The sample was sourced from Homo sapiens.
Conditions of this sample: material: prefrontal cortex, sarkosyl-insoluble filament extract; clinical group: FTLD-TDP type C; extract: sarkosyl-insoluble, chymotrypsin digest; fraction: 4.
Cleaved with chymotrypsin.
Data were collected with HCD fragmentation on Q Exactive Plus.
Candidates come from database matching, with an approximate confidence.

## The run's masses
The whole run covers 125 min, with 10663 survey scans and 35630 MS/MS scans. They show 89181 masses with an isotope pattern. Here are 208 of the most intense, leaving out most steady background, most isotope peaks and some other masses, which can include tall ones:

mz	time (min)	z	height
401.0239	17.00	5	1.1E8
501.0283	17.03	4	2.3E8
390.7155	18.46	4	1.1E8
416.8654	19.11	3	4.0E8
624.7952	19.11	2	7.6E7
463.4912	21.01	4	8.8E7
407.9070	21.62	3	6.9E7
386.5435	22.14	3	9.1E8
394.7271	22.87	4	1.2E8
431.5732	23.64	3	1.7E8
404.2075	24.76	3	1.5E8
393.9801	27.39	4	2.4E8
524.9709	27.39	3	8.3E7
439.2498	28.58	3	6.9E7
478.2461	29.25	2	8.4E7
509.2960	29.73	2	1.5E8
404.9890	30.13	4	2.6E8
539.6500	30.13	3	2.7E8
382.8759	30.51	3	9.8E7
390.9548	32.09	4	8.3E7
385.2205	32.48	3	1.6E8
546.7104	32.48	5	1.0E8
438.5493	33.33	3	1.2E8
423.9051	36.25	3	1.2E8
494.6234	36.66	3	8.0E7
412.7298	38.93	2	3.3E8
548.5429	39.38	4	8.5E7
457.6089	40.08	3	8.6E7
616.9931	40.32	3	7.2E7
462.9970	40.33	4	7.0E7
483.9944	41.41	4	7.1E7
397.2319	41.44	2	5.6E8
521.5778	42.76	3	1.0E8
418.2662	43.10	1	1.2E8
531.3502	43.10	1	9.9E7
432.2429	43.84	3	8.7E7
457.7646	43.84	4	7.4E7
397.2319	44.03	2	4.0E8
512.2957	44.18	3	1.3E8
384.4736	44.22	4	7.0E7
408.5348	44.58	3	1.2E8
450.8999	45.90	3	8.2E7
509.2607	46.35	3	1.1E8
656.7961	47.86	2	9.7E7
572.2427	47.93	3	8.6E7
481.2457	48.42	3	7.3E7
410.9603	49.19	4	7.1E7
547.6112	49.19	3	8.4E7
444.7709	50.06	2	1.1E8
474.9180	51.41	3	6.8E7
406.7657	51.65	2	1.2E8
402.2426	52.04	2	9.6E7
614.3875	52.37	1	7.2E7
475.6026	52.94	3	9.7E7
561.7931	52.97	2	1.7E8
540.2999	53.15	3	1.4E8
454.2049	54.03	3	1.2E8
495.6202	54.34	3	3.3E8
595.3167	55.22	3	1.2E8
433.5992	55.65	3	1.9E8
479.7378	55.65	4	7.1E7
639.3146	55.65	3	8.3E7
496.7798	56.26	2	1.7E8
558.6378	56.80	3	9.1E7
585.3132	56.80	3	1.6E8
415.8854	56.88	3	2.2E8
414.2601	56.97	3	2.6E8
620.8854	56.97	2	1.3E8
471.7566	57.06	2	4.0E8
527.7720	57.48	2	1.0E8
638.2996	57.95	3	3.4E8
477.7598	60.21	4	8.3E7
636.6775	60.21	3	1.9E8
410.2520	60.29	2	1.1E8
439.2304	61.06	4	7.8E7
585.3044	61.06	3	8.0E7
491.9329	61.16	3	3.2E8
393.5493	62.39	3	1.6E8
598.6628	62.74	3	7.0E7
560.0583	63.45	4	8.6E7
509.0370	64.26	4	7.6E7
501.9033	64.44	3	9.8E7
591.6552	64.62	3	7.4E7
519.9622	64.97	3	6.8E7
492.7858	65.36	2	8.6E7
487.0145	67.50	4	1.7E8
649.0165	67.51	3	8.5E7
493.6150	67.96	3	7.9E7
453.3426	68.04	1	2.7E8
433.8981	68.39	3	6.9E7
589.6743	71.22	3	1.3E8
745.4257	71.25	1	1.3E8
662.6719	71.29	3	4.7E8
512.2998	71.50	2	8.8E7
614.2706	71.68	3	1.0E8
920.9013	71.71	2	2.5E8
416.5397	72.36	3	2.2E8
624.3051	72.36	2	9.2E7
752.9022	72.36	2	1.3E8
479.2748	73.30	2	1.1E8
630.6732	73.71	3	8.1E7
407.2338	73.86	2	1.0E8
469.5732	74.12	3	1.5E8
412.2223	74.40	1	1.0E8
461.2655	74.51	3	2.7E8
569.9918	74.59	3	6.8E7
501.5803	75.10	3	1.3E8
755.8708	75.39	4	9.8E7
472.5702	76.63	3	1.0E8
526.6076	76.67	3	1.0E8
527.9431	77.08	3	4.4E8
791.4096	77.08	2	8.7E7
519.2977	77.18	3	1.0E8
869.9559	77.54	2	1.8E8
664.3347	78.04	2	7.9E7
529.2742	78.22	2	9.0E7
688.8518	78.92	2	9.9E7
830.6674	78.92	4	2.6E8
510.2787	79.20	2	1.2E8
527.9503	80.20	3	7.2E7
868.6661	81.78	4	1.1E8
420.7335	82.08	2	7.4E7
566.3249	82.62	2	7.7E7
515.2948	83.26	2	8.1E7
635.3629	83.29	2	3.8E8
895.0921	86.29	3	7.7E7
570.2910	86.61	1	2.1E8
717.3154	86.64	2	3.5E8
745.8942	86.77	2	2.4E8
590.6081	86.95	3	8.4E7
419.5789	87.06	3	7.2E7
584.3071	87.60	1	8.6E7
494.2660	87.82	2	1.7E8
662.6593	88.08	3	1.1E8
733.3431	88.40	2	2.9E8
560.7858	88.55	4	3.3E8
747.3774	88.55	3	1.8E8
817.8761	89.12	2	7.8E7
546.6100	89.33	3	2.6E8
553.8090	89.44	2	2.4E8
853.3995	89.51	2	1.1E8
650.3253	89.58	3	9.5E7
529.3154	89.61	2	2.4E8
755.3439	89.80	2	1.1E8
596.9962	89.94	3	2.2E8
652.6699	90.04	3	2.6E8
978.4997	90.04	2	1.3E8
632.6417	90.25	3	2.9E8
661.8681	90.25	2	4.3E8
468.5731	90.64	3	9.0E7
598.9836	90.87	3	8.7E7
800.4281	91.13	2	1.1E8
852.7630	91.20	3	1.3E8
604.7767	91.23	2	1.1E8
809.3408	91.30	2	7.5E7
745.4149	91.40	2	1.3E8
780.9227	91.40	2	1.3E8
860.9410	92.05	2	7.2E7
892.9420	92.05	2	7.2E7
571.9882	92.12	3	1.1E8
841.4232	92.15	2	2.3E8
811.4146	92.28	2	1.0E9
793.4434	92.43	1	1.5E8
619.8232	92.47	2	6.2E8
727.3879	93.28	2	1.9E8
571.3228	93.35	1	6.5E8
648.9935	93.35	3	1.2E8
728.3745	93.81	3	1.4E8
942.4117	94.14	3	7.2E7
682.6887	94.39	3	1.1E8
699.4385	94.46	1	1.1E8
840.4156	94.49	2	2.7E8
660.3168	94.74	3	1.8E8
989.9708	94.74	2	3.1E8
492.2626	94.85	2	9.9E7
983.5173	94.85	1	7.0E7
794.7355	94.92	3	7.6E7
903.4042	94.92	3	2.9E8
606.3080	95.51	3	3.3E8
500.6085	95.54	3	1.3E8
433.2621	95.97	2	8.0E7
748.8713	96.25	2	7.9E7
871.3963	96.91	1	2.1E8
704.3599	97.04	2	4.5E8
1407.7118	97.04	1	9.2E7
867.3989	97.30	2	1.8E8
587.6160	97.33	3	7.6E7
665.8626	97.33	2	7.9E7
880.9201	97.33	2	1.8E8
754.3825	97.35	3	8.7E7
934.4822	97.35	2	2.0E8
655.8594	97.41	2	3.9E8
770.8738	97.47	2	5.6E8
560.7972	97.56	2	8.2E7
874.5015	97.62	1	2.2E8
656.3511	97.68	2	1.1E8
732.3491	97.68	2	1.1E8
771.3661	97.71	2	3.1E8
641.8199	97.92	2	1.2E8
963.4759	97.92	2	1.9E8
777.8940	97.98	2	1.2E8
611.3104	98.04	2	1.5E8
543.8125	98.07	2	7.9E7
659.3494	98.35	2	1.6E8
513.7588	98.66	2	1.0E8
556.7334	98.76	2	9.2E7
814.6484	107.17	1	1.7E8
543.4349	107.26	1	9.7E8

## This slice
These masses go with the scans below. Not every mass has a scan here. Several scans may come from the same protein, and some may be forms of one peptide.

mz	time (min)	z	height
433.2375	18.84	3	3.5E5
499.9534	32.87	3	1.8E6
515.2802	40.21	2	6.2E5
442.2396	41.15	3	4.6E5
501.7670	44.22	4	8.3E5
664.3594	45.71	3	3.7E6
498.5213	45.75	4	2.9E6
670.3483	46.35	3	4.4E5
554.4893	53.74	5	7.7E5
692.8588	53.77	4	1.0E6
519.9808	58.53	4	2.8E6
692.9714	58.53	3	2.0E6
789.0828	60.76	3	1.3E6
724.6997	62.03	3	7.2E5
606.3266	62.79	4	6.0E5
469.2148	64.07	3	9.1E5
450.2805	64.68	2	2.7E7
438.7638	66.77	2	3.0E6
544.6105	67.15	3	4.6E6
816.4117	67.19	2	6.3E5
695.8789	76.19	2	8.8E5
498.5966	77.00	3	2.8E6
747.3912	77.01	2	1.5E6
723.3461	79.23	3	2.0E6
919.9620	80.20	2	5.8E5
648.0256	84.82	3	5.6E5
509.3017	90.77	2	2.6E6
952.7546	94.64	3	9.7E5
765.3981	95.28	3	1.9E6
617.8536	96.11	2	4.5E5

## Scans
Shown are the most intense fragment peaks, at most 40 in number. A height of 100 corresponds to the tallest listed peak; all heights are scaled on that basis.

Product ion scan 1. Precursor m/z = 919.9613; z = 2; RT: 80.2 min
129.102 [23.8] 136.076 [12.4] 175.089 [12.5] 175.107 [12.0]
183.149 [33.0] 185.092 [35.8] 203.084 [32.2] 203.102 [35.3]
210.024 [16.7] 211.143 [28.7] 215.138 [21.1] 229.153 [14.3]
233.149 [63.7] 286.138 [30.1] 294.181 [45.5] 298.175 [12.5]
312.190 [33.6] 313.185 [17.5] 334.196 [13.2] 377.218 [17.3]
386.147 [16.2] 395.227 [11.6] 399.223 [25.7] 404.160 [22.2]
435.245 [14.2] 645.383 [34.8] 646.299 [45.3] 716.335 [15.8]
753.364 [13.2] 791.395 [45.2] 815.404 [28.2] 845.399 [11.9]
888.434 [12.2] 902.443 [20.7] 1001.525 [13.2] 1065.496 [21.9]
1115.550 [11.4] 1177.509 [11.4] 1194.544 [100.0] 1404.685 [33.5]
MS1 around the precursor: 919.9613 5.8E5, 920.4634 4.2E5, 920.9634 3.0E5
Best match: MASNPSKVSYEPITTTL
Match confidence: moderate
Not ruled out: MSANPSKVSYEPITTTL, very weak
More than one sequence is compatible with the scan.
Assignments, taking the likeliest candidate: imm Y = 136.076 | a2 = 175.089 | int TT-28 = 175.107 | int PI-28 = 183.149 | int PS = 185.092 | b2 = 203.084 | int TT = 203.102 | int PI = 211.143 | y2-18 = 215.138 | y2 = 233.149 | int PIT-18 = 294.181 | int PIT = 312.190 | int PSK = 313.185 | y3 = 334.196 | b4-18 = 386.147 | b4 = 404.160 | y4 = 435.245 | y6 = 645.383 | b12(2+) = 646.299 | b7 = 716.335 | b14(2+) = 753.364 | b8 = 815.404 | b16-18(2+) = 845.399 | b9 = 902.443 | b10 = 1065.496 | b11-17 = 1177.509 | b11 = 1194.544 | b13 = 1404.685

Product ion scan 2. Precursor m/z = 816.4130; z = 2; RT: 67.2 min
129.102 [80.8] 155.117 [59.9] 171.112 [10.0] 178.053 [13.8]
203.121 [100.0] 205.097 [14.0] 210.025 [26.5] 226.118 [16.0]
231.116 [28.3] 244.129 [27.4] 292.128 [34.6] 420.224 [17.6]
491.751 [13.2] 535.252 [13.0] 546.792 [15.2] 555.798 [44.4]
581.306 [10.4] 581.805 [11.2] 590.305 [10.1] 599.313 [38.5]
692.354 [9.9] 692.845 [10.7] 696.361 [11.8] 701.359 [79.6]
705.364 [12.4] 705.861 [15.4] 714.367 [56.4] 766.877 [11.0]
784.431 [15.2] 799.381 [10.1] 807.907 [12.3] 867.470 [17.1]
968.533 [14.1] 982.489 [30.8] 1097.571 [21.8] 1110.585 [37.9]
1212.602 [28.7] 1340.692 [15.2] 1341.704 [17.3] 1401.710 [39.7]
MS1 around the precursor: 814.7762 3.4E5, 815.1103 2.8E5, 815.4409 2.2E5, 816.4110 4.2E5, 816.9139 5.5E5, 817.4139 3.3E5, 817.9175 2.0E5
Best match: VMPTLRQAAEDKSW
Match confidence: very strong
Assignments: a2 = 203.121 | y1 = 205.097 | b2 = 231.116 | int DK = 244.129 | y2 = 292.128 | y3 = 420.224 | y4 = 535.252 | y12-18(2+) = 692.354 | y12-17(2+) = 692.845 | y12(2+) = 701.359 | b13-18(2+) = 705.364 | b13-17(2+) = 705.861 | b13(2+) = 714.367 | y13(2+) = 766.877 | precursor-17(2+) = 807.907 | b9 = 968.533 | b10 = 1097.571 | b11 = 1212.602 | b12 = 1340.692 | b12 M+1 = 1341.704 | y12 = 1401.710

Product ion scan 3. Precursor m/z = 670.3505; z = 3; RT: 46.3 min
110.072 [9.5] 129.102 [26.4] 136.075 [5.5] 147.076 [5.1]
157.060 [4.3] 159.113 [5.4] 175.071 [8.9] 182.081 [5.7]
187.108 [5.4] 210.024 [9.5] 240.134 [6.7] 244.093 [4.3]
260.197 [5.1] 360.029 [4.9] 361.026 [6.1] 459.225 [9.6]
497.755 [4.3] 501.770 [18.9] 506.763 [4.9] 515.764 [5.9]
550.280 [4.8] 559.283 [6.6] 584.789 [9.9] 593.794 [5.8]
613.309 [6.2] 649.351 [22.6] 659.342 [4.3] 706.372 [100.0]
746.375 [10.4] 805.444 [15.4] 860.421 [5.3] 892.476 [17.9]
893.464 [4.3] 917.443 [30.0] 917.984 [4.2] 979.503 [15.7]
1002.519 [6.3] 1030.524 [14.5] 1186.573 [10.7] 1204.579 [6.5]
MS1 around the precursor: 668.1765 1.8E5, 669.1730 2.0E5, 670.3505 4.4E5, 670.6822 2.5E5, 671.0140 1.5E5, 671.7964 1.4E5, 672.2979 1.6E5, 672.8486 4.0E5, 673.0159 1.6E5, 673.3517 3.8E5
Best match: SSSSGRAIGGGLSSVGGGSSTIK
Match confidence: strong
Assignments: y1-18 = 129.102 | a2 = 147.076 | b2-18 = 157.060 | int SV-28 = 159.113 | b2 = 175.071 | int SV = 187.108 | b3-18 = 244.093 | y2 = 260.197 | b11(2+) = 459.225 | b12-18(2+) = 506.763 | b12(2+) = 515.764 | b13-18(2+) = 550.280 | b13(2+) = 559.283 | b14-18(2+) = 593.794 | y7 = 649.351 | y8 = 706.372 | b8 = 746.375 | y9 = 805.444 | b10 = 860.421 | y10 = 892.476 | b11 = 917.443 | y21(2+) = 917.984 | y11 = 979.503 | b12 = 1030.524 | b14-18 = 1186.573 | b14 = 1204.579

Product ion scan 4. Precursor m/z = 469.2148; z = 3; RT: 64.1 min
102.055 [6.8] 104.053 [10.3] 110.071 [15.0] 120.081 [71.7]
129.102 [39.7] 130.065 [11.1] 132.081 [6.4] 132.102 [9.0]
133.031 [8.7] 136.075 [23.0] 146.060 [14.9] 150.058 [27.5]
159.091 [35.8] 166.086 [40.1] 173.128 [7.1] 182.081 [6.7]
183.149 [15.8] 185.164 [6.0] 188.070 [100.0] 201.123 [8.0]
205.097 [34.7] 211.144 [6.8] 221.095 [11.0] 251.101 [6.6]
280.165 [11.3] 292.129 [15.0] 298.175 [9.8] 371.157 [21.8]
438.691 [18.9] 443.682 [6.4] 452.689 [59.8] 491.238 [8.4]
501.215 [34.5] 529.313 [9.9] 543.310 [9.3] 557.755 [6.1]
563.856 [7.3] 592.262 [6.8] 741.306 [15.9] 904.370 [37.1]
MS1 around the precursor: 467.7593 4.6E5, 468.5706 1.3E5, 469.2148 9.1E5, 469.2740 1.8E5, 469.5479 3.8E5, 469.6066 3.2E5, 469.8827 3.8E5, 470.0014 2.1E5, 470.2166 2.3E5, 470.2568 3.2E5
Best match: ASC(cam)RHEYPLSW
Match confidence: very strong
Assignments: imm E = 102.055 | imm H = 110.071 | imm Y = 136.075 | imm W = 159.091 | y1 = 205.097 | int PLS-18 = 280.165 | y2 = 292.129 | int PLS = 298.175 | b6(2+) = 371.157 | b7-18(2+) = 443.682 | b7(2+) = 452.689 | b8(2+) = 501.215 | b9(2+) = 557.755 | b10-18(2+) = 592.262 | b6 = 741.306 | b7 = 904.370

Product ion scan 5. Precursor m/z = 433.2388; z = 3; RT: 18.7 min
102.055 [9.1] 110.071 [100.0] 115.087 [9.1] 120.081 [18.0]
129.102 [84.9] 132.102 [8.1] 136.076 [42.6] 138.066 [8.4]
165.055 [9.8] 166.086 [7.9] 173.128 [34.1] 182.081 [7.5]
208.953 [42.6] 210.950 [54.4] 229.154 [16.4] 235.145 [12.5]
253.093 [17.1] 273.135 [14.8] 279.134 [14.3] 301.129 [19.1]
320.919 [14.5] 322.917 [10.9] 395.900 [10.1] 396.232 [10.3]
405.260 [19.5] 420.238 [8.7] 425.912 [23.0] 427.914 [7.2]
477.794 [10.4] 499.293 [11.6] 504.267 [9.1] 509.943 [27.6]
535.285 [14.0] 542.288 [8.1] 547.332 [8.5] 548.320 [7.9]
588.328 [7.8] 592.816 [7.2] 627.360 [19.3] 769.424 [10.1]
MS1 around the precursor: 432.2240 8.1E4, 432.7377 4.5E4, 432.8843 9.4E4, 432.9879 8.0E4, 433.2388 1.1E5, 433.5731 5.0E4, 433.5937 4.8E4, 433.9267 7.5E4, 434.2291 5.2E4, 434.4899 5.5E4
Best match: HYVAAGERGKPL
Match confidence: moderate
Assignments: imm E = 102.055 | imm H = 110.071 | y1 = 132.102 | imm Y = 136.076 | y2 = 229.154 | a2 = 273.135 | b2 = 301.129 | y10(2+) = 499.293 | b10(2+) = 535.285

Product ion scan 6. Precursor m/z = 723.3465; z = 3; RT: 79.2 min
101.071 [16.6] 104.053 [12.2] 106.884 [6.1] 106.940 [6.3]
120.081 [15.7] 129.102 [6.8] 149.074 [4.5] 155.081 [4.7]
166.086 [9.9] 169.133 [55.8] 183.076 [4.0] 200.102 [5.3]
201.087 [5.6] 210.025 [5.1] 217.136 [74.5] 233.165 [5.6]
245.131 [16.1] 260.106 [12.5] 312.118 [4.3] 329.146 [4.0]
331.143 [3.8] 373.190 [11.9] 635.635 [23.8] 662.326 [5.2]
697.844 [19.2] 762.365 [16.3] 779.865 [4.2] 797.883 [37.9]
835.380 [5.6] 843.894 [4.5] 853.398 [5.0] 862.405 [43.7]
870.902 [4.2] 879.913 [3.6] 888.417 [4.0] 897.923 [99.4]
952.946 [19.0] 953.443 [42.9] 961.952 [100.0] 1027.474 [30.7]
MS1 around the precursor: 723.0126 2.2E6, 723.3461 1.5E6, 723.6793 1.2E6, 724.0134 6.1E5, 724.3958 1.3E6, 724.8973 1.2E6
Best match: no peptide assigned

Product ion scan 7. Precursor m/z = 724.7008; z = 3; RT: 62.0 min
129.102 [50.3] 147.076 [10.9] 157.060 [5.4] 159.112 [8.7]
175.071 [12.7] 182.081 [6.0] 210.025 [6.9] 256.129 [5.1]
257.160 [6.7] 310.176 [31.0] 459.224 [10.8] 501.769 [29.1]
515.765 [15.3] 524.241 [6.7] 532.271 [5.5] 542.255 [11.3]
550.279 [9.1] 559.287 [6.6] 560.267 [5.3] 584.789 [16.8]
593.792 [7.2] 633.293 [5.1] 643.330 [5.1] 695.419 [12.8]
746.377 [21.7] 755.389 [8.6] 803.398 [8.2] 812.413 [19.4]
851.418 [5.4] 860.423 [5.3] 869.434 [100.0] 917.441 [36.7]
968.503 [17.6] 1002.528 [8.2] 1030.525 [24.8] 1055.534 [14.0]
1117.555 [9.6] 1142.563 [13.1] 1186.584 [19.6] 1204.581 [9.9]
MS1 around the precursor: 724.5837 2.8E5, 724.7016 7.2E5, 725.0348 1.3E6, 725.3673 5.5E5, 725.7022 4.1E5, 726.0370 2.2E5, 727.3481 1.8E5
Compared with scan 3, the neutral mass is about 163.05 Da heavier. The peaks in common include that scan's b8, b10, b11, b11(2+), b12, b12(2+), b13(2+) and b14. Shifted by that mass: scan 3's y7 to 812.413 (y8 here), y8 to 869.434 (y9 here), y9 to 968.503 (y10 here), y10 to 1055.534 (y11 here), y11 to 1142.563 (y12 here).
Best match: SSSSGRAIGGGLSSVGGGSSTIKY
Match confidence: very strong
Assignments: a2 = 147.076 | b2-18 = 157.060 | b2 = 175.071 | y1 = 182.081 | y2 = 310.176 | b11(2+) = 459.224 | b12(2+) = 515.765 | b13-18(2+) = 550.279 | b13(2+) = 559.287 | b14-18(2+) = 593.792 | b7 = 633.293 | b15-18(2+) = 643.330 | b8 = 746.377 | y7 = 755.389 | b9 = 803.398 | y8 = 812.413 | y9-18 = 851.418 | b10 = 860.423 | y9 = 869.434 | b11 = 917.441 | y10 = 968.503 | a12 = 1002.528 | b12 = 1030.525 | y11 = 1055.534 | b13 = 1117.555 | y12 = 1142.563 | b14-18 = 1186.584 | b14 = 1204.581

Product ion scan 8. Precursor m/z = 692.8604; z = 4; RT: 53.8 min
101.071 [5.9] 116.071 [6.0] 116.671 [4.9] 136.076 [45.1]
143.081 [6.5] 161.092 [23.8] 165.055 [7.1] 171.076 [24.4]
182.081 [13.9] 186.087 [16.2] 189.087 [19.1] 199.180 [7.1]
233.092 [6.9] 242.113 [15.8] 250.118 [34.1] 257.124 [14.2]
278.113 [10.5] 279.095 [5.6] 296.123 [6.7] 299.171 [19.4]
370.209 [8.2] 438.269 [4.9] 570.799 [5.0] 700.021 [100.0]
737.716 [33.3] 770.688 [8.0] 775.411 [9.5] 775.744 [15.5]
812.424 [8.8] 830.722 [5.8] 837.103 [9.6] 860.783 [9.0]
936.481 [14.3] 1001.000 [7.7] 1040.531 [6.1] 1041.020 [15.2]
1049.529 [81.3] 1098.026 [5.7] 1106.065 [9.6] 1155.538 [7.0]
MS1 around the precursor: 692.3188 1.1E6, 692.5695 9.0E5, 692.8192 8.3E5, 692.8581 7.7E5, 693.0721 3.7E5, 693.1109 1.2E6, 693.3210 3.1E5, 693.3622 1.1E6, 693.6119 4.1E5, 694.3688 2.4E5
Best match: TSAGQLLPEGTTTETEIRKRRSSSY
Match confidence: strong
Assignments: imm Q = 101.071 | imm Y = 136.076 | a2 = 161.092 | b2-18 = 171.076 | y1 = 182.081 | int GQ = 186.087 | b2 = 189.087 | b3-18 = 242.113 | int AGQ = 257.124 | int GQL = 299.171 | int AGQL = 370.209 | y18(3+) = 700.021 | y19(3+) = 737.716 | y20(3+) = 775.411 | y20(3+) M+1 = 775.744 | y22(3+) = 837.103 | y23(3+) = 860.783 | y16(2+) = 936.481 | y17(2+) = 1001.000 | y18-18(2+) = 1040.531 | y18-17(2+) = 1041.020 | y18(2+) = 1049.529 | y19(2+) = 1106.065

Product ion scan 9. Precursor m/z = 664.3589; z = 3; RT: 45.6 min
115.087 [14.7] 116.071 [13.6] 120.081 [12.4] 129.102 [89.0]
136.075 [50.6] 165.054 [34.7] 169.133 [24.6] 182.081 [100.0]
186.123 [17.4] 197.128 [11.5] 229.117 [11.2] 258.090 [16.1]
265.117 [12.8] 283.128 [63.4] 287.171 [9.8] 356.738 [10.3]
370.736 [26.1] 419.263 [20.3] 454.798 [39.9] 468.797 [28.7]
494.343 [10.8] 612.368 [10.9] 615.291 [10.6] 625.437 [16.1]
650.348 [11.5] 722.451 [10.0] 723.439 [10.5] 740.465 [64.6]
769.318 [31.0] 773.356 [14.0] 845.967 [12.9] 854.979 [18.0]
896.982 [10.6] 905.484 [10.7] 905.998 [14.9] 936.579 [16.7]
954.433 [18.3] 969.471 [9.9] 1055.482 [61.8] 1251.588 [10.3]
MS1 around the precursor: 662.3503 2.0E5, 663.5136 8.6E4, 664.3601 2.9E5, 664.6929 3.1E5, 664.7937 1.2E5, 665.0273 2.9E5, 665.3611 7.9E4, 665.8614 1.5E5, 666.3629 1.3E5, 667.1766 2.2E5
Best match: KVGKVIDPVTGKPC(cam)AGTTY
Match confidence: strong
Assignments: imm Y = 136.075 | int PV-28 = 169.133 | y1 = 182.081 | int GK = 186.123 | int PV = 197.128 | int ID = 229.117 | int PC(cam) = 258.090 | y2-18 = 265.117 | y2 = 283.128 | int TGK = 287.171 | b7(2+) = 370.736 | b8(2+) = 419.263 | b9(2+) = 468.797 | b5-18 = 494.343 | b6 = 625.437 | b7-18 = 722.451 | b7-17 = 723.439 | b7 = 740.465 | y7 = 769.318 | b17-18(2+) = 845.967 | b17(2+) = 854.979 | b18-17(2+) = 896.982 | b9 = 936.579 | y9 = 954.433 | y10 = 1055.482 | y12 = 1251.588

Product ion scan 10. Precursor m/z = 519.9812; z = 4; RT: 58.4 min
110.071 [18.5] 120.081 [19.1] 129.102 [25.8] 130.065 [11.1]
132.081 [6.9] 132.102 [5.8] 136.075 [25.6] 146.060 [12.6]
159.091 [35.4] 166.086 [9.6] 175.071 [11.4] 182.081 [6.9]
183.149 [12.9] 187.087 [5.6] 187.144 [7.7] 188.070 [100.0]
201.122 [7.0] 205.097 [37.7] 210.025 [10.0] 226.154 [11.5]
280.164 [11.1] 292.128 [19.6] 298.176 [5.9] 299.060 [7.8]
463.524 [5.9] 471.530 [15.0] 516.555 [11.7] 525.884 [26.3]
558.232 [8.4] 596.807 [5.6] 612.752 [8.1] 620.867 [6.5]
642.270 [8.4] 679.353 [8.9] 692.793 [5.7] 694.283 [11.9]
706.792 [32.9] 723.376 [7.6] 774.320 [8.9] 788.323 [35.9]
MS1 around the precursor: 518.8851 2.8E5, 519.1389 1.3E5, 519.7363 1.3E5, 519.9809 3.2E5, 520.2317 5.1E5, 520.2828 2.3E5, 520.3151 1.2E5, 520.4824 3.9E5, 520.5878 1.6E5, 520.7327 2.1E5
Against scan 4, this peptide measures about 671.27 Da heavier. Shared peaks include that scan's y1 and y2. Shifted by that mass, divided by the ion's charge: scan 4's b6(2+) to 706.792 (b12(2+) here), b7(2+) to 788.323 (b13(2+) here).
Best match: TSHC(cam)VSASC(cam)RHEYPLSW
Match confidence: strong
Assignments: imm H = 110.071 | imm Y = 136.075 | imm W = 159.091 | y1-18 = 187.087 | int LS = 201.122 | y1 = 205.097 | int PLS-18 = 280.164 | y2 = 292.128 | int PLS = 298.176 | b12(3+) = 471.530 | b13(3+) = 525.884 | b14(3+) = 558.232 | b11(2+) = 642.270 | b12(2+) = 706.792 | b13(2+) = 788.323

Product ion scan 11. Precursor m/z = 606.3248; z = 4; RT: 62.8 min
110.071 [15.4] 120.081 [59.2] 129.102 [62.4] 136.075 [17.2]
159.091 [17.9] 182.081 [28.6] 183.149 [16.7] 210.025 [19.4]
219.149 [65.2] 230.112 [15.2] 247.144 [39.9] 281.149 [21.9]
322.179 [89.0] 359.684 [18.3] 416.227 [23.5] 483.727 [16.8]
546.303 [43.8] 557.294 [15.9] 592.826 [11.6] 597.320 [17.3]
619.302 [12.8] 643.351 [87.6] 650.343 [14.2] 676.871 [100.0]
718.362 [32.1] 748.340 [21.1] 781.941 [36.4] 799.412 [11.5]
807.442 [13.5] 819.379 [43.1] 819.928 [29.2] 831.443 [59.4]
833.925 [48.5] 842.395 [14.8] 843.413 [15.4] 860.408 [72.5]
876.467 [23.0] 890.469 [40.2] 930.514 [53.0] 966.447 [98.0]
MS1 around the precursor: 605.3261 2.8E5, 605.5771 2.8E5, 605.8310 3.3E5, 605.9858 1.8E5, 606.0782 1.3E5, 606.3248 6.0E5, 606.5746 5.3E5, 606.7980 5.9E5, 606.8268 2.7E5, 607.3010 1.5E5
Best match: RLEASTSDPLPARGGSALPGSRNL
Match confidence: strong
Assignments: y6(2+) = 322.179 | y5 = 546.303 | y12(2+) = 592.826 | y6 = 643.351 | y14(2+) = 676.871 | y22(3+) = 718.362 | y16(2+) = 781.941 | b17(2+) = 833.925 | b8-18 = 842.395 | b8 = 860.408 | b18(2+) = 890.469

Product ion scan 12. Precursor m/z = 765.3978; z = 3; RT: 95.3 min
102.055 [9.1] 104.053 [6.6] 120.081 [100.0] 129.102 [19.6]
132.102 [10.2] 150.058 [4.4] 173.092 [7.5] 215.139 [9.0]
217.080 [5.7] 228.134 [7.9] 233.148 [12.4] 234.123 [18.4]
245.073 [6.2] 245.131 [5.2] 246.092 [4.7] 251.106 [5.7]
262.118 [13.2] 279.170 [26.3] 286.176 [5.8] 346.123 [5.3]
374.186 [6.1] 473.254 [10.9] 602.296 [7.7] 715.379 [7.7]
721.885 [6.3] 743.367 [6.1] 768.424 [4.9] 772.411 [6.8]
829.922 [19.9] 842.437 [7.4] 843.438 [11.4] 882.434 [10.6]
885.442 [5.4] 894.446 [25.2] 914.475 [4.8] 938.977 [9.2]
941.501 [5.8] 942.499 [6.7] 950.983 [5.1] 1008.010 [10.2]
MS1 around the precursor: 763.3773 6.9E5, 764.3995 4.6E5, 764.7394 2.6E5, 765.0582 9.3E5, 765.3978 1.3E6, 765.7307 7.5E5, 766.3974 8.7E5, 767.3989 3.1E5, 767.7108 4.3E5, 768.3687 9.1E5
Best match: MNKVELQAKADTLTDEINFL as its M+1 isotope
Match confidence: very strong
Assignments: imm E = 102.055 | imm M = 104.053 | imm F = 120.081 | y1 = 132.102 | int TL = 215.139 | int DT = 217.080 | int IN = 228.134 | int NF-28 = 234.123 | b2 = 246.092 | int NF = 262.118 | y2 = 279.170 | int TDE = 346.123 | b3 = 374.186 | b4 = 473.254 | b5 = 602.296 | b6 = 715.379 | b13(2+) = 721.885 | b14(2+) = 772.411 | b15(2+) = 829.922 | b7 = 843.438 | b16-18(2+) = 885.442 | b16(2+) = 894.446 | b8 = 914.475 | b17(2+) = 950.983 | b18(2+) = 1008.010

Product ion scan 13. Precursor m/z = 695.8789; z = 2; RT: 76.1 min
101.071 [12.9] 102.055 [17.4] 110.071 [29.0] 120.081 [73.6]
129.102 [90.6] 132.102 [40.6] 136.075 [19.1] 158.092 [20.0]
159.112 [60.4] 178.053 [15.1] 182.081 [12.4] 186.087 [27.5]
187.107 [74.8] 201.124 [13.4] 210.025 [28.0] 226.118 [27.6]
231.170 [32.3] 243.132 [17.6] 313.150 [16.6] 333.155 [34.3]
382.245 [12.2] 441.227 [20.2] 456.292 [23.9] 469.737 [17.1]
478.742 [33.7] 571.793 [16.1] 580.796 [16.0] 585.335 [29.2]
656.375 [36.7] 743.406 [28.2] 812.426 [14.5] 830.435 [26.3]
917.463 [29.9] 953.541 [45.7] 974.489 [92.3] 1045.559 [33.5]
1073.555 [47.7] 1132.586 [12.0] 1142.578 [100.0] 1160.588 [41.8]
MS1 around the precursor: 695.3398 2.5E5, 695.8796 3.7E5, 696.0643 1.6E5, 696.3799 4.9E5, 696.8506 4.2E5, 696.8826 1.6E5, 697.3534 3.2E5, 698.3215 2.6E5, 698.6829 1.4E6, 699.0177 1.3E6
Best match: RSLVEASSSGVSVL
Match confidence: very strong
Assignments: imm E = 102.055 | y1 = 132.102 | int VS-28 = 159.112 | int VS = 187.107 | int SL = 201.124 | y2 = 231.170 | b4 = 456.292 | b10-18(2+) = 478.742 | b12-18(2+) = 571.793 | b12(2+) = 580.796 | b5 = 585.335 | b6 = 656.375 | b7 = 743.406 | b8-18 = 812.426 | b8 = 830.435 | b9 = 917.463 | b10 = 974.489 | a11 = 1045.559 | b11 = 1073.555 | a12 = 1132.586 | b12-18 = 1142.578 | b12 = 1160.588

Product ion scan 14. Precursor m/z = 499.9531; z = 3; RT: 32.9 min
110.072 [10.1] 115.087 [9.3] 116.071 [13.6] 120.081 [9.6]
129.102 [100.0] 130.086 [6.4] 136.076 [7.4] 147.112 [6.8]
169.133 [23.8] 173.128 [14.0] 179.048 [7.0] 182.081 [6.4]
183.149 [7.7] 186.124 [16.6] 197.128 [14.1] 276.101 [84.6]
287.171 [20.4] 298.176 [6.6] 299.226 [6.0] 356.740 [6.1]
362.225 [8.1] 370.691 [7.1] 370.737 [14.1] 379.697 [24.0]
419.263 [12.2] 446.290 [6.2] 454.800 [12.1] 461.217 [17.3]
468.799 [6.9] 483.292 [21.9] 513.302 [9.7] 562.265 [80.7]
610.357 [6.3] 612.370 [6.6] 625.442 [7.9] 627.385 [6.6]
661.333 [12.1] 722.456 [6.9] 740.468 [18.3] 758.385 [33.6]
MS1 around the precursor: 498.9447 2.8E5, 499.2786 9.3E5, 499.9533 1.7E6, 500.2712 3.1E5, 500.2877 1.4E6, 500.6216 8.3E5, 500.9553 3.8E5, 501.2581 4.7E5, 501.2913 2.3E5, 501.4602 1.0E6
Against scan 9, the neutral mass is about 493.22 Da lighter. Shared peaks include that scan's b6, b7, b7(2+), b8(2+) and b9(2+). Moved by the same mass: scan 9's y7 to 276.101 (y2 here), y9 to 461.217 (y4 here), y10 to 562.265 (y5 here), y12 to 758.385 (y7 here).
Best match: KVGKVIDPVTGKPC(cam)
Match confidence: very strong
Assignments: int PV-28 = 169.133 | y1 = 179.048 | int GK = 186.124 | int PV = 197.128 | y2 = 276.101 | int TGK = 287.171 | int PVT = 298.176 | b7-17(2+) = 362.225 | y7-18(2+) = 370.691 | b7(2+) = 370.737 | y7(2+) = 379.697 | b8(2+) = 419.263 | y4 = 461.217 | b9(2+) = 468.799 | int PVTGK = 483.292 | y5 = 562.265 | b6 = 625.442 | y6 = 661.333 | b7-18 = 722.456 | b7 = 740.468 | y7 = 758.385

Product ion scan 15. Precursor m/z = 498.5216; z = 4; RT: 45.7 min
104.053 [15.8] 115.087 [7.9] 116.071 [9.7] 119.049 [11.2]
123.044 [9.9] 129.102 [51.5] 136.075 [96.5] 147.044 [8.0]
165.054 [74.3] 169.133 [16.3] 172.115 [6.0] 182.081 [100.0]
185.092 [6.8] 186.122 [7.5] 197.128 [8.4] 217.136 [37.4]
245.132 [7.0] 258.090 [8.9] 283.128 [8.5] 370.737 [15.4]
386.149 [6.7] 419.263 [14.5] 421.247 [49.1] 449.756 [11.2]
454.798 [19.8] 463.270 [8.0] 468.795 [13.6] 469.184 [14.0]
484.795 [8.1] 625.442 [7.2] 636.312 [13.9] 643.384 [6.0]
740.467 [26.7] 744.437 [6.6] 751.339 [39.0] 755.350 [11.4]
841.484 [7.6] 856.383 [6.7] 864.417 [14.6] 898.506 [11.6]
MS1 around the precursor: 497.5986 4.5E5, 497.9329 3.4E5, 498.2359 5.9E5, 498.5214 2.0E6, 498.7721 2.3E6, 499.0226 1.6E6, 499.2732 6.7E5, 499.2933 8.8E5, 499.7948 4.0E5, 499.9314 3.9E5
Same neutral mass as scan 9, in a different charge state and at about the same time. Recurring here: that scan's b6, b7, b7(2+), b8(2+), b9(2+), y1 and y2.
Best match: KVGKVIDPVTGKPC(cam)AGTTY
Match confidence: strong
Assignments: imm Y = 136.075 | y1 = 182.081 | y2 = 283.128 | b7(2+) = 370.737 | int PC(cam)AG = 386.149 | b8(2+) = 419.263 | b9(2+) = 468.795 | b6 = 625.442 | b7 = 740.467
Looks chimeric with: VGPTQNRIL/2 at m/z 499.29, with y5 = 643.384 | y6 = 744.437 | y7 = 841.484 | y8 = 898.506

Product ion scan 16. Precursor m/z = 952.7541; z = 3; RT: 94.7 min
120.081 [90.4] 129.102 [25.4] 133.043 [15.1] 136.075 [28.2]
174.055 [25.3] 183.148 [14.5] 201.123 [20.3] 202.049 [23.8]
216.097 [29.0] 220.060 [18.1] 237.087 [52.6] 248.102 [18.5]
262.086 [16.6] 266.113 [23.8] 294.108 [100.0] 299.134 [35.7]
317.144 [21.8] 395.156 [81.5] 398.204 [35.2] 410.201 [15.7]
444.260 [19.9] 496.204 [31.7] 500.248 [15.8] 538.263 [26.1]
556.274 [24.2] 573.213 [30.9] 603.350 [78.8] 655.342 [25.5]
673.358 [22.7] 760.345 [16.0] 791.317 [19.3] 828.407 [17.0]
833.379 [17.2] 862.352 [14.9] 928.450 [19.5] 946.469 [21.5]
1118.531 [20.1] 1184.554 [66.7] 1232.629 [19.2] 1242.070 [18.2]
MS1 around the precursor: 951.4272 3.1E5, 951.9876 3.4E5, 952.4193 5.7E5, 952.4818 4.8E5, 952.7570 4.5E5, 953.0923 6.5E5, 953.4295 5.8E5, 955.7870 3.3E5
Best match: no reliable match

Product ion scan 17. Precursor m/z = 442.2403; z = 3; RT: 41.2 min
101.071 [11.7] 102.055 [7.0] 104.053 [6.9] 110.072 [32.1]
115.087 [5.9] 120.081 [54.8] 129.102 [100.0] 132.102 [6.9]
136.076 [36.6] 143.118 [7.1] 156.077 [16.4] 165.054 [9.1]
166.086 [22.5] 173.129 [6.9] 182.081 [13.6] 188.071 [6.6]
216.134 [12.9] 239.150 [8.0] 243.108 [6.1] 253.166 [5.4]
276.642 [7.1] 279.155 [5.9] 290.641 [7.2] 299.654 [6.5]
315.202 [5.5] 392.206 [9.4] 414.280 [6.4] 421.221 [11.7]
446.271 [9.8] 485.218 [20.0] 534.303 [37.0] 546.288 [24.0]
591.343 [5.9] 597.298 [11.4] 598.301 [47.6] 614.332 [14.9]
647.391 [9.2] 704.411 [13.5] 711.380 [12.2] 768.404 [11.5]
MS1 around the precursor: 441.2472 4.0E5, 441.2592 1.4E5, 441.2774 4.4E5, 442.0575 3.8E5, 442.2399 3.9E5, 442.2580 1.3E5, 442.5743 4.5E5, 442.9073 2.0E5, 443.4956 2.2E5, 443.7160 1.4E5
Best match: SKVNQGLIRM(ox)Y
Match confidence: very strong
Assignments: imm Q = 101.071 | imm M = 104.053 | imm Y = 136.076 | y1 = 182.081 | b2 = 216.134 | b5(2+) = 279.155 | y4(2+) = 299.654 | b3 = 315.202 | y3-64 = 421.221 | y3 = 485.218 | y4-64 = 534.303 | b6-17 = 597.298 | y4 = 598.301 | y5-64 = 647.391 | y6-64 = 704.411 | y5 = 711.380 | y6 = 768.404

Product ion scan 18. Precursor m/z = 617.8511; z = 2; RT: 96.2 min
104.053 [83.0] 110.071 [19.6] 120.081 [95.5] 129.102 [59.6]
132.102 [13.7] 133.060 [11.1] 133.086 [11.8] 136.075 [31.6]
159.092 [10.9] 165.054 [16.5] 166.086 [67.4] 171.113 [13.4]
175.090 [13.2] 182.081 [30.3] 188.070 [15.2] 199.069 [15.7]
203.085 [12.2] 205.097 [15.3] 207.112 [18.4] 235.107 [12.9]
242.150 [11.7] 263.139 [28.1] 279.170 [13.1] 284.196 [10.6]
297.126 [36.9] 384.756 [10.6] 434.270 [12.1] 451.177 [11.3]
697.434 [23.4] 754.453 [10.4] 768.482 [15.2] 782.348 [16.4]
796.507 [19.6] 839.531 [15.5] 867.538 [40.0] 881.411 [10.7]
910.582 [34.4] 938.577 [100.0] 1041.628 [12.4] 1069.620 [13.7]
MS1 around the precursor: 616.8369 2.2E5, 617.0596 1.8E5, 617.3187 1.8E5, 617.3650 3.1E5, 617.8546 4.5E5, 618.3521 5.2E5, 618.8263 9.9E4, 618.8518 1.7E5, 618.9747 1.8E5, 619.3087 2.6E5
Best match: ITRINVVAAMF
Match confidence: strong
Assignments: imm M = 104.053 | imm F = 120.081 | y1 = 166.086 | int VA = 171.113 | int AM-28 = 175.090 | int AM = 203.085 | int VAA = 242.150 | y2 = 297.126 | b8(2+) = 434.270 | b6 = 697.434 | b7 = 796.507 | b8 = 867.538 | a9 = 910.582 | b9 = 938.577 | a10 = 1041.628 | b10 = 1069.620

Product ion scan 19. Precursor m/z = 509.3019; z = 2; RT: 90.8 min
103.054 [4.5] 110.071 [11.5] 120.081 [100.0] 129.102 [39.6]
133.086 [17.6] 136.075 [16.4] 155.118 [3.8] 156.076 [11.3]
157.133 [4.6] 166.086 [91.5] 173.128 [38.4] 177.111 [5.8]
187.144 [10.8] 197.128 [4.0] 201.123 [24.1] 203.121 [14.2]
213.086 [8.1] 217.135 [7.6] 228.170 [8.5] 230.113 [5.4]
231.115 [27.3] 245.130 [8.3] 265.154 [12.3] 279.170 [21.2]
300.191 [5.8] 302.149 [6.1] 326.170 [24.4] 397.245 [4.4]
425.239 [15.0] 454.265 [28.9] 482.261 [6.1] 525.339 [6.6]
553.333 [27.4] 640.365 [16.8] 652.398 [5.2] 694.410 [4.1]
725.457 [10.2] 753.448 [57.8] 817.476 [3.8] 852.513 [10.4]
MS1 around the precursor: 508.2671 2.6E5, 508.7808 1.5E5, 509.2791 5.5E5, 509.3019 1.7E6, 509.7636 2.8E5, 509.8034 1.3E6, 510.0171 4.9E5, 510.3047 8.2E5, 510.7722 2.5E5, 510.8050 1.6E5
Best match: SLVKPDIVF
Match confidence: very strong
Assignments: imm F = 120.081 | y1 = 166.086 | a2 = 173.128 | b2 = 201.123 | int PD = 213.086 | int VK = 228.170 | y2 = 265.154 | b3 = 300.191 | int PDI = 326.170 | int PDIV = 425.239 | int KPDI = 454.265 | b5 = 525.339 | b6 = 640.365 | a7 = 725.457 | b7 = 753.448 | y7 = 817.476 | b8 = 852.513

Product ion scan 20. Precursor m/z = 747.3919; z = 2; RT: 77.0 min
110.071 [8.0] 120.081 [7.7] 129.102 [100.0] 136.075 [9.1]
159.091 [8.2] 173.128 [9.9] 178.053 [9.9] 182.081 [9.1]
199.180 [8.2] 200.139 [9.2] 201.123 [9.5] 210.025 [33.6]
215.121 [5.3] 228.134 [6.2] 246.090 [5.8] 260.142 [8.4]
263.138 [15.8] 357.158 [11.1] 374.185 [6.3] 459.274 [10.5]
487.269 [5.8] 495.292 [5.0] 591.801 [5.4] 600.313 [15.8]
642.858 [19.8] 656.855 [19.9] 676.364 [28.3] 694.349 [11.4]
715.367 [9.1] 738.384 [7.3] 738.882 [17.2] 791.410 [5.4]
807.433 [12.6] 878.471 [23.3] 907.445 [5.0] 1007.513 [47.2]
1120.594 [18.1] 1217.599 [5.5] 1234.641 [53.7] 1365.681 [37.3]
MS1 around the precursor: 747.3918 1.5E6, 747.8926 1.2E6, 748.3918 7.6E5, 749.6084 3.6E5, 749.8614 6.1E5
Best match: KMNIEALRENLY
Match confidence: very strong
Assignments: imm Y = 136.075 | y1 = 182.081 | int NI-28 = 200.139 | int NI = 228.134 | int MN = 246.090 | b2 = 260.142 | b3-17 = 357.158 | b3 = 374.185 | a4 = 459.274 | b4 = 487.269 | b10-17(2+) = 591.801 | b10(2+) = 600.313 | b11(2+) = 656.855 | y5 = 694.349 | precursor-18(2+) = 738.384 | precursor-17(2+) = 738.882 | y6 = 807.433 | y7 = 878.471 | y8 = 1007.513 | y9 = 1120.594 | y10 = 1234.641 | y11 = 1365.681

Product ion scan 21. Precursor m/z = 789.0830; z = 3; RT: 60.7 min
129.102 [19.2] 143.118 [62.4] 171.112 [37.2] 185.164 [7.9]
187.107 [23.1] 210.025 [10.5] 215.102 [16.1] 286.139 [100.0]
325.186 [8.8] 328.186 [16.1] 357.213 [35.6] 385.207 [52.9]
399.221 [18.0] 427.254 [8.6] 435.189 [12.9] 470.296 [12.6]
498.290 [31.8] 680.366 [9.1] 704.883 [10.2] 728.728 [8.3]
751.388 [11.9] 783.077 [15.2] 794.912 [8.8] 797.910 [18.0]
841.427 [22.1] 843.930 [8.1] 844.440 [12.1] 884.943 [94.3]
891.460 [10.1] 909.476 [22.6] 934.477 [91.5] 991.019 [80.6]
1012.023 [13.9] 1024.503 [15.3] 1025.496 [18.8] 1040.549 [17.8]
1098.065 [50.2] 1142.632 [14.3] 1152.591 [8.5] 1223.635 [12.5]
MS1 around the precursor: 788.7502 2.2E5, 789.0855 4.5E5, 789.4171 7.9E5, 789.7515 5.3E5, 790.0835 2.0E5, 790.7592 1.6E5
Best match: AVDVLVSSGEGKAKDAGQRTTIY
Match confidence: very strong
Assignments: a2 = 143.118 | b2 = 171.112 | int VS = 187.107 | int VD = 215.102 | b3 = 286.139 | int DVL = 328.186 | a4 = 357.213 | b4 = 385.207 | int VDVL = 427.254 | a5 = 470.296 | b5 = 498.290 | y13(2+) = 704.883 | precursor-18(3+) = 783.077 | y15(2+) = 797.910 | y16(2+) = 841.427 | y17(2+) = 884.943 | y8-18 = 891.460 | y8 = 909.476 | y18(2+) = 934.477 | y19(2+) = 991.019 | y9 = 1024.503 | y20(2+) = 1040.549 | y21(2+) = 1098.065 | y10 = 1152.591 | y11 = 1223.635

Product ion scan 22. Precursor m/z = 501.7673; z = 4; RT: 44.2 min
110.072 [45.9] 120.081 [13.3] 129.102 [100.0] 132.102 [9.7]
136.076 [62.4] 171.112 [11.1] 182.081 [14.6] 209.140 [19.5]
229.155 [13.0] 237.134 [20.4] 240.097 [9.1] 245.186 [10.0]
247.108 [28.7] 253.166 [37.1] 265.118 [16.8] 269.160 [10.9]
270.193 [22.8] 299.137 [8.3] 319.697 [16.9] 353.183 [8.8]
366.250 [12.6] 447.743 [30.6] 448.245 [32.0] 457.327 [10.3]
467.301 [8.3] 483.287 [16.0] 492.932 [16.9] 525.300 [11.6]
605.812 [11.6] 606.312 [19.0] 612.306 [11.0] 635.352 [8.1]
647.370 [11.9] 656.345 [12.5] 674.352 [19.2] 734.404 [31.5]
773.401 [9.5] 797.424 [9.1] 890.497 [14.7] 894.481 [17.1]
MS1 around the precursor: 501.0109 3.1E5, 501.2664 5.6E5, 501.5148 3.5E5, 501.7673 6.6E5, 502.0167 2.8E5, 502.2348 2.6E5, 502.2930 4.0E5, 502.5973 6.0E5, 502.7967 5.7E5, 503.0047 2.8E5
Best match: HVLGLDKNATSDDIKKSY
Match confidence: strong
Assignments: imm H = 110.072 | imm Y = 136.076 | y1 = 182.081 | a2 = 209.140 | b2 = 237.134 | y5(2+) = 319.697 | y4 = 525.300 | y11-18(2+) = 612.306 | b6 = 635.352

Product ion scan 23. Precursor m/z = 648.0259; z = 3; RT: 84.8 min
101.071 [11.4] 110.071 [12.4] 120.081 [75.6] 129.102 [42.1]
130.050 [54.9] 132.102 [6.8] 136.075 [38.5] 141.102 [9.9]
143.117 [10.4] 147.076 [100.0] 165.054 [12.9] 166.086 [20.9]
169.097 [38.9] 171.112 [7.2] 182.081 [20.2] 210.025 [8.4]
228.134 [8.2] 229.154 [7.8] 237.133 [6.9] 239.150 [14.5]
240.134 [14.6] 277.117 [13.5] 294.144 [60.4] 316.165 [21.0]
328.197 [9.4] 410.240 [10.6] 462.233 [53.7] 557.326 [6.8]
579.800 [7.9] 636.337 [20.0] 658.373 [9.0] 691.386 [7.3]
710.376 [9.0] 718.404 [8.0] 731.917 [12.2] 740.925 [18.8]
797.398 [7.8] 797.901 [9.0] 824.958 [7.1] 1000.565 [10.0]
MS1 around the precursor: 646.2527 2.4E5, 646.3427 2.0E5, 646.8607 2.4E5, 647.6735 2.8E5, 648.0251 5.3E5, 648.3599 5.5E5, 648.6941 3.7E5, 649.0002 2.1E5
Best match: QKAVGPEITKTDLVPAFQ
Match confidence: strong
Assignments: a1 = 101.071 | b2-18(2+) = 120.081 | y1-17 = 130.050 | int PA-28 = 141.102 | int AV-28 = 143.117 | y1 = 147.076 | int PA = 169.097 | int AV = 171.112 | int AVG = 228.134 | b2-18 = 239.150 | b2-17 = 240.134 | y2-17 = 277.117 | y2 = 294.144 | int PAF = 316.165 | b3 = 328.197 | b4-17 = 410.240 | y4 = 462.233 | b13(2+) = 691.386 | b7 = 710.376 | b14-18(2+) = 731.917 | b14(2+) = 740.925 | b16(2+) = 824.958

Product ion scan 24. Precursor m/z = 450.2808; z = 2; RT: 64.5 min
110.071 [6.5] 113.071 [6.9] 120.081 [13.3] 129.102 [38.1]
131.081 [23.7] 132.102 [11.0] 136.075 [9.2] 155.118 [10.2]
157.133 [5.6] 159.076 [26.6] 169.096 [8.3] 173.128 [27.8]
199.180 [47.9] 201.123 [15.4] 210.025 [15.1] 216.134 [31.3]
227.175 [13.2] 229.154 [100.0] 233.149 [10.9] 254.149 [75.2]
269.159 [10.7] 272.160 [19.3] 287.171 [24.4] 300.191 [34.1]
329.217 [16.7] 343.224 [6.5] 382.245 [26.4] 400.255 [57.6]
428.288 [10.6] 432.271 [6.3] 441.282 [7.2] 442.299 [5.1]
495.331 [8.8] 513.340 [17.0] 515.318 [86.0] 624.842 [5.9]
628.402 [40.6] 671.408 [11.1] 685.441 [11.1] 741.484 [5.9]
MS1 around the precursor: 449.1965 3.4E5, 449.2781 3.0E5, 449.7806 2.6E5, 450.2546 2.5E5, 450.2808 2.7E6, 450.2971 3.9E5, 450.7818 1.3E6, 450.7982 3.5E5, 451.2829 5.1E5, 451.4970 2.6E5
Best match: ASLISKAPL
Match confidence: very strong
Assignments: a2 = 131.081 | y1 = 132.102 | b2 = 159.076 | int AP = 169.096 | int SL-28 = 173.128 | int LI-28 = 199.180 | int SL = 201.123 | int SK = 216.134 | int LI = 227.175 | y2 = 229.154 | b3-18 = 254.149 | int SKA-18 = 269.159 | b3 = 272.160 | int SKA = 287.171 | y3 = 300.191 | int ISK = 329.217 | int ISKA = 400.255 | y4 = 428.288 | int LISK = 442.299 | y5 = 515.318 | y6 = 628.402 | b7 = 671.408 | y7 = 741.484

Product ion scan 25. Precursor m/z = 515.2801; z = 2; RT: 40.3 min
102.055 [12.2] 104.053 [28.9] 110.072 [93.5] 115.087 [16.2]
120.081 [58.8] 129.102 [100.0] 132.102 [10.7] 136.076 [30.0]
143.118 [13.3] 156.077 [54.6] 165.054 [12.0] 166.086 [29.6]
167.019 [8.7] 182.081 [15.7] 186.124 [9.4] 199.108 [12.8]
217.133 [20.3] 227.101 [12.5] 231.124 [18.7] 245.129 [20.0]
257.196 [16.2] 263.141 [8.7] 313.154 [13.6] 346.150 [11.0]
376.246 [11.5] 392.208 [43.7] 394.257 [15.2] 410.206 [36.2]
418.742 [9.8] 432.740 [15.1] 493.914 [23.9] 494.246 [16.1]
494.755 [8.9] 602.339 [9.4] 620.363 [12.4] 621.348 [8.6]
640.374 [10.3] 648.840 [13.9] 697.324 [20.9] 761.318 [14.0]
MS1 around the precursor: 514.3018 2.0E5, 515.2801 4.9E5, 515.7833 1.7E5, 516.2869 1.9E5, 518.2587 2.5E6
Best match: KKHPEPFF
Match confidence: very strong
Assignments: imm E = 102.055 | imm H = 110.072 | imm F = 120.081 | y1 = 166.086 | b2 = 257.196 | y2 = 313.154 | b3-18 = 376.246 | b3 = 394.257 | y3 = 410.206 | b7(2+) = 432.740 | b5-18 = 602.339 | b5 = 620.363

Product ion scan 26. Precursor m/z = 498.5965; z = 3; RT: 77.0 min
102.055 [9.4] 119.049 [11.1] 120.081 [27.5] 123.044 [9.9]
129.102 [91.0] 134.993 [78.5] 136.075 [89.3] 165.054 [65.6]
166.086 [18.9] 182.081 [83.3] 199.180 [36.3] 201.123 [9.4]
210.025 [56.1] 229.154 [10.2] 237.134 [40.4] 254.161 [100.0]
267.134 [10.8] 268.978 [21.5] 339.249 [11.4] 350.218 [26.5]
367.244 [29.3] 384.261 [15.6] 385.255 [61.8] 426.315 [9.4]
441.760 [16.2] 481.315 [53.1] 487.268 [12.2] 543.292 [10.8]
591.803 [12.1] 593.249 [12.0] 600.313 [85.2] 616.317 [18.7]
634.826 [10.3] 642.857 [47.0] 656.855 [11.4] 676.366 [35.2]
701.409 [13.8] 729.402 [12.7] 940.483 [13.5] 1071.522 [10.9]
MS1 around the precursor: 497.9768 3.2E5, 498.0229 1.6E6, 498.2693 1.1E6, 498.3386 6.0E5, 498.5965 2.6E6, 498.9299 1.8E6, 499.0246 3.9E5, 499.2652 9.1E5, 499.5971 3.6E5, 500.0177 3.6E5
The same neutral mass as scan 20, at another charge and at about the same time. Recurring here: that scan's b4, b10(2+), b11(2+) and y1.
Best match: KMNIEALRENLY
Match confidence: strong
Assignments: imm E = 102.055 | imm Y = 136.075 | y1 = 182.081 | b4 = 487.268 | b9(2+) = 543.292 | b10-17(2+) = 591.803 | b10(2+) = 600.313 | b5 = 616.317 | b11(2+) = 656.855

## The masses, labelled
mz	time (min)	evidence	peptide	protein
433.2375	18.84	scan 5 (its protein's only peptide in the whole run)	HYVAAGERGKPL (uncertain)	EPHX4, if the peptide is right (rests on one peptide)
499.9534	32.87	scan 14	KVGKVIDPVTGKPC(cam)	MRPS17
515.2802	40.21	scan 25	KKHPEPFF	SIRT2
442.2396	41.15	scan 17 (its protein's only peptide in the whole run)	SKVNQGLIRM(ox)Y	PTPA (rests on one peptide)
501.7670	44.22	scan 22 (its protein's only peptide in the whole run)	HVLGLDKNATSDDIKKSY	DNAJC5 (rests on one peptide)
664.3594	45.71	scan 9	KVGKVIDPVTGKPC(cam)AGTTY	MRPS17
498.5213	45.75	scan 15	KVGKVIDPVTGKPC(cam)AGTTY	MRPS17
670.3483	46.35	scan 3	SSSSGRAIGGGLSSVGGGSSTIK	KRT6A (or a close relative), a contaminant
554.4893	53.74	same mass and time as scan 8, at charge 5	TSAGQLLPEGTTTETEIRKRRSSSY	SCN2A
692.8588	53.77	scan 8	TSAGQLLPEGTTTETEIRKRRSSSY	SCN2A
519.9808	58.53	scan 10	TSHC(cam)VSASC(cam)RHEYPLSW	SIRT2
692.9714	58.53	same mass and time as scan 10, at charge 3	TSHC(cam)VSASC(cam)RHEYPLSW	SIRT2
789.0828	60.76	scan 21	AVDVLVSSGEGKAKDAGQRTTIY	PA2G4
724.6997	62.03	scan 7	SSSSGRAIGGGLSSVGGGSSTIKY	KRT6A (or a close relative), a contaminant
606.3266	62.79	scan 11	RLEASTSDPLPARGGSALPGSRNL	PSD
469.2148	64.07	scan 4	ASC(cam)RHEYPLSW	SIRT2
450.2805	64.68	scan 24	ASLISKAPL	SIRT2
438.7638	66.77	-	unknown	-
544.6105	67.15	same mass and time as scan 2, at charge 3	VMPTLRQAAEDKSW	PPP2R1A (or a close relative)
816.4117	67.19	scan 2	VMPTLRQAAEDKSW	PPP2R1A (or a close relative)
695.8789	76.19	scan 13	RSLVEASSSGVSVL	PA2G4
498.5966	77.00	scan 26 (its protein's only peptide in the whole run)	KMNIEALRENLY	CTNNAL1 (rests on one peptide)
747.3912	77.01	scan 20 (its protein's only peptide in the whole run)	KMNIEALRENLY	CTNNAL1 (rests on one peptide)
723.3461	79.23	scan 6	unknown	-
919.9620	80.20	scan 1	MASNPSKVSYEPITTTL (uncertain)	SCN2A (or a close relative), if the peptide is right
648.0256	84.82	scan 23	QKAVGPEITKTDLVPAFQ	PPP2R1A
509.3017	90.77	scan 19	SLVKPDIVF	SIRT2
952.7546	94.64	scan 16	unknown	-
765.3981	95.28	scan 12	MNKVELQAKADTLTDEINFL as its M+1 isotope	KRT6A (or a close relative), a contaminant
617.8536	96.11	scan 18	ITRINVVAAMF	PSD

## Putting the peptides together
- Scans 2 and 23: 2 peptides of Serine/threonine-protein phosphatase 2A 65 kDa regulatory subunit A alpha isoform (PPP2R1A, P30153). These scans cover residues 244-257 and 271-288 of its 589 residues. 1 of the peptides could also come from a close relative.
- Scans 3, 7 and 12: 3 peptides of Keratin, type II cytoskeletal 6A (KRT6A, P02538), a common contaminant. These scans cover residues 279-298 and 528-551 of its 564 residues. Each could also come from a close relative.
- Scans 4, 10, 19, 24 and 25: 5 peptides of NAD-dependent protein deacetylase sirtuin-2 (SIRT2, Q8IXJ6). These scans cover residues 125-132, 192-208, 226-234 and 270-278 of its 389 residues.
- Scans 9, 14 and 15: 2 peptides of Small ribosomal subunit protein uS17m (MRPS17, Q9Y2R5). These scans cover residues 87-105 of its 130 residues.
- Scans 11 and 18: 2 peptides of PH and SEC7 domain-containing protein 1 (PSD, A5PKW4). These scans cover residues 150-173 and 861-871 of its 1024 residues.
- Scans 13 and 21: 2 peptides of Proliferation-associated protein 2G4 (PA2G4, Q9UQ80). These scans cover residues 33-46 and 225-247 of its 394 residues.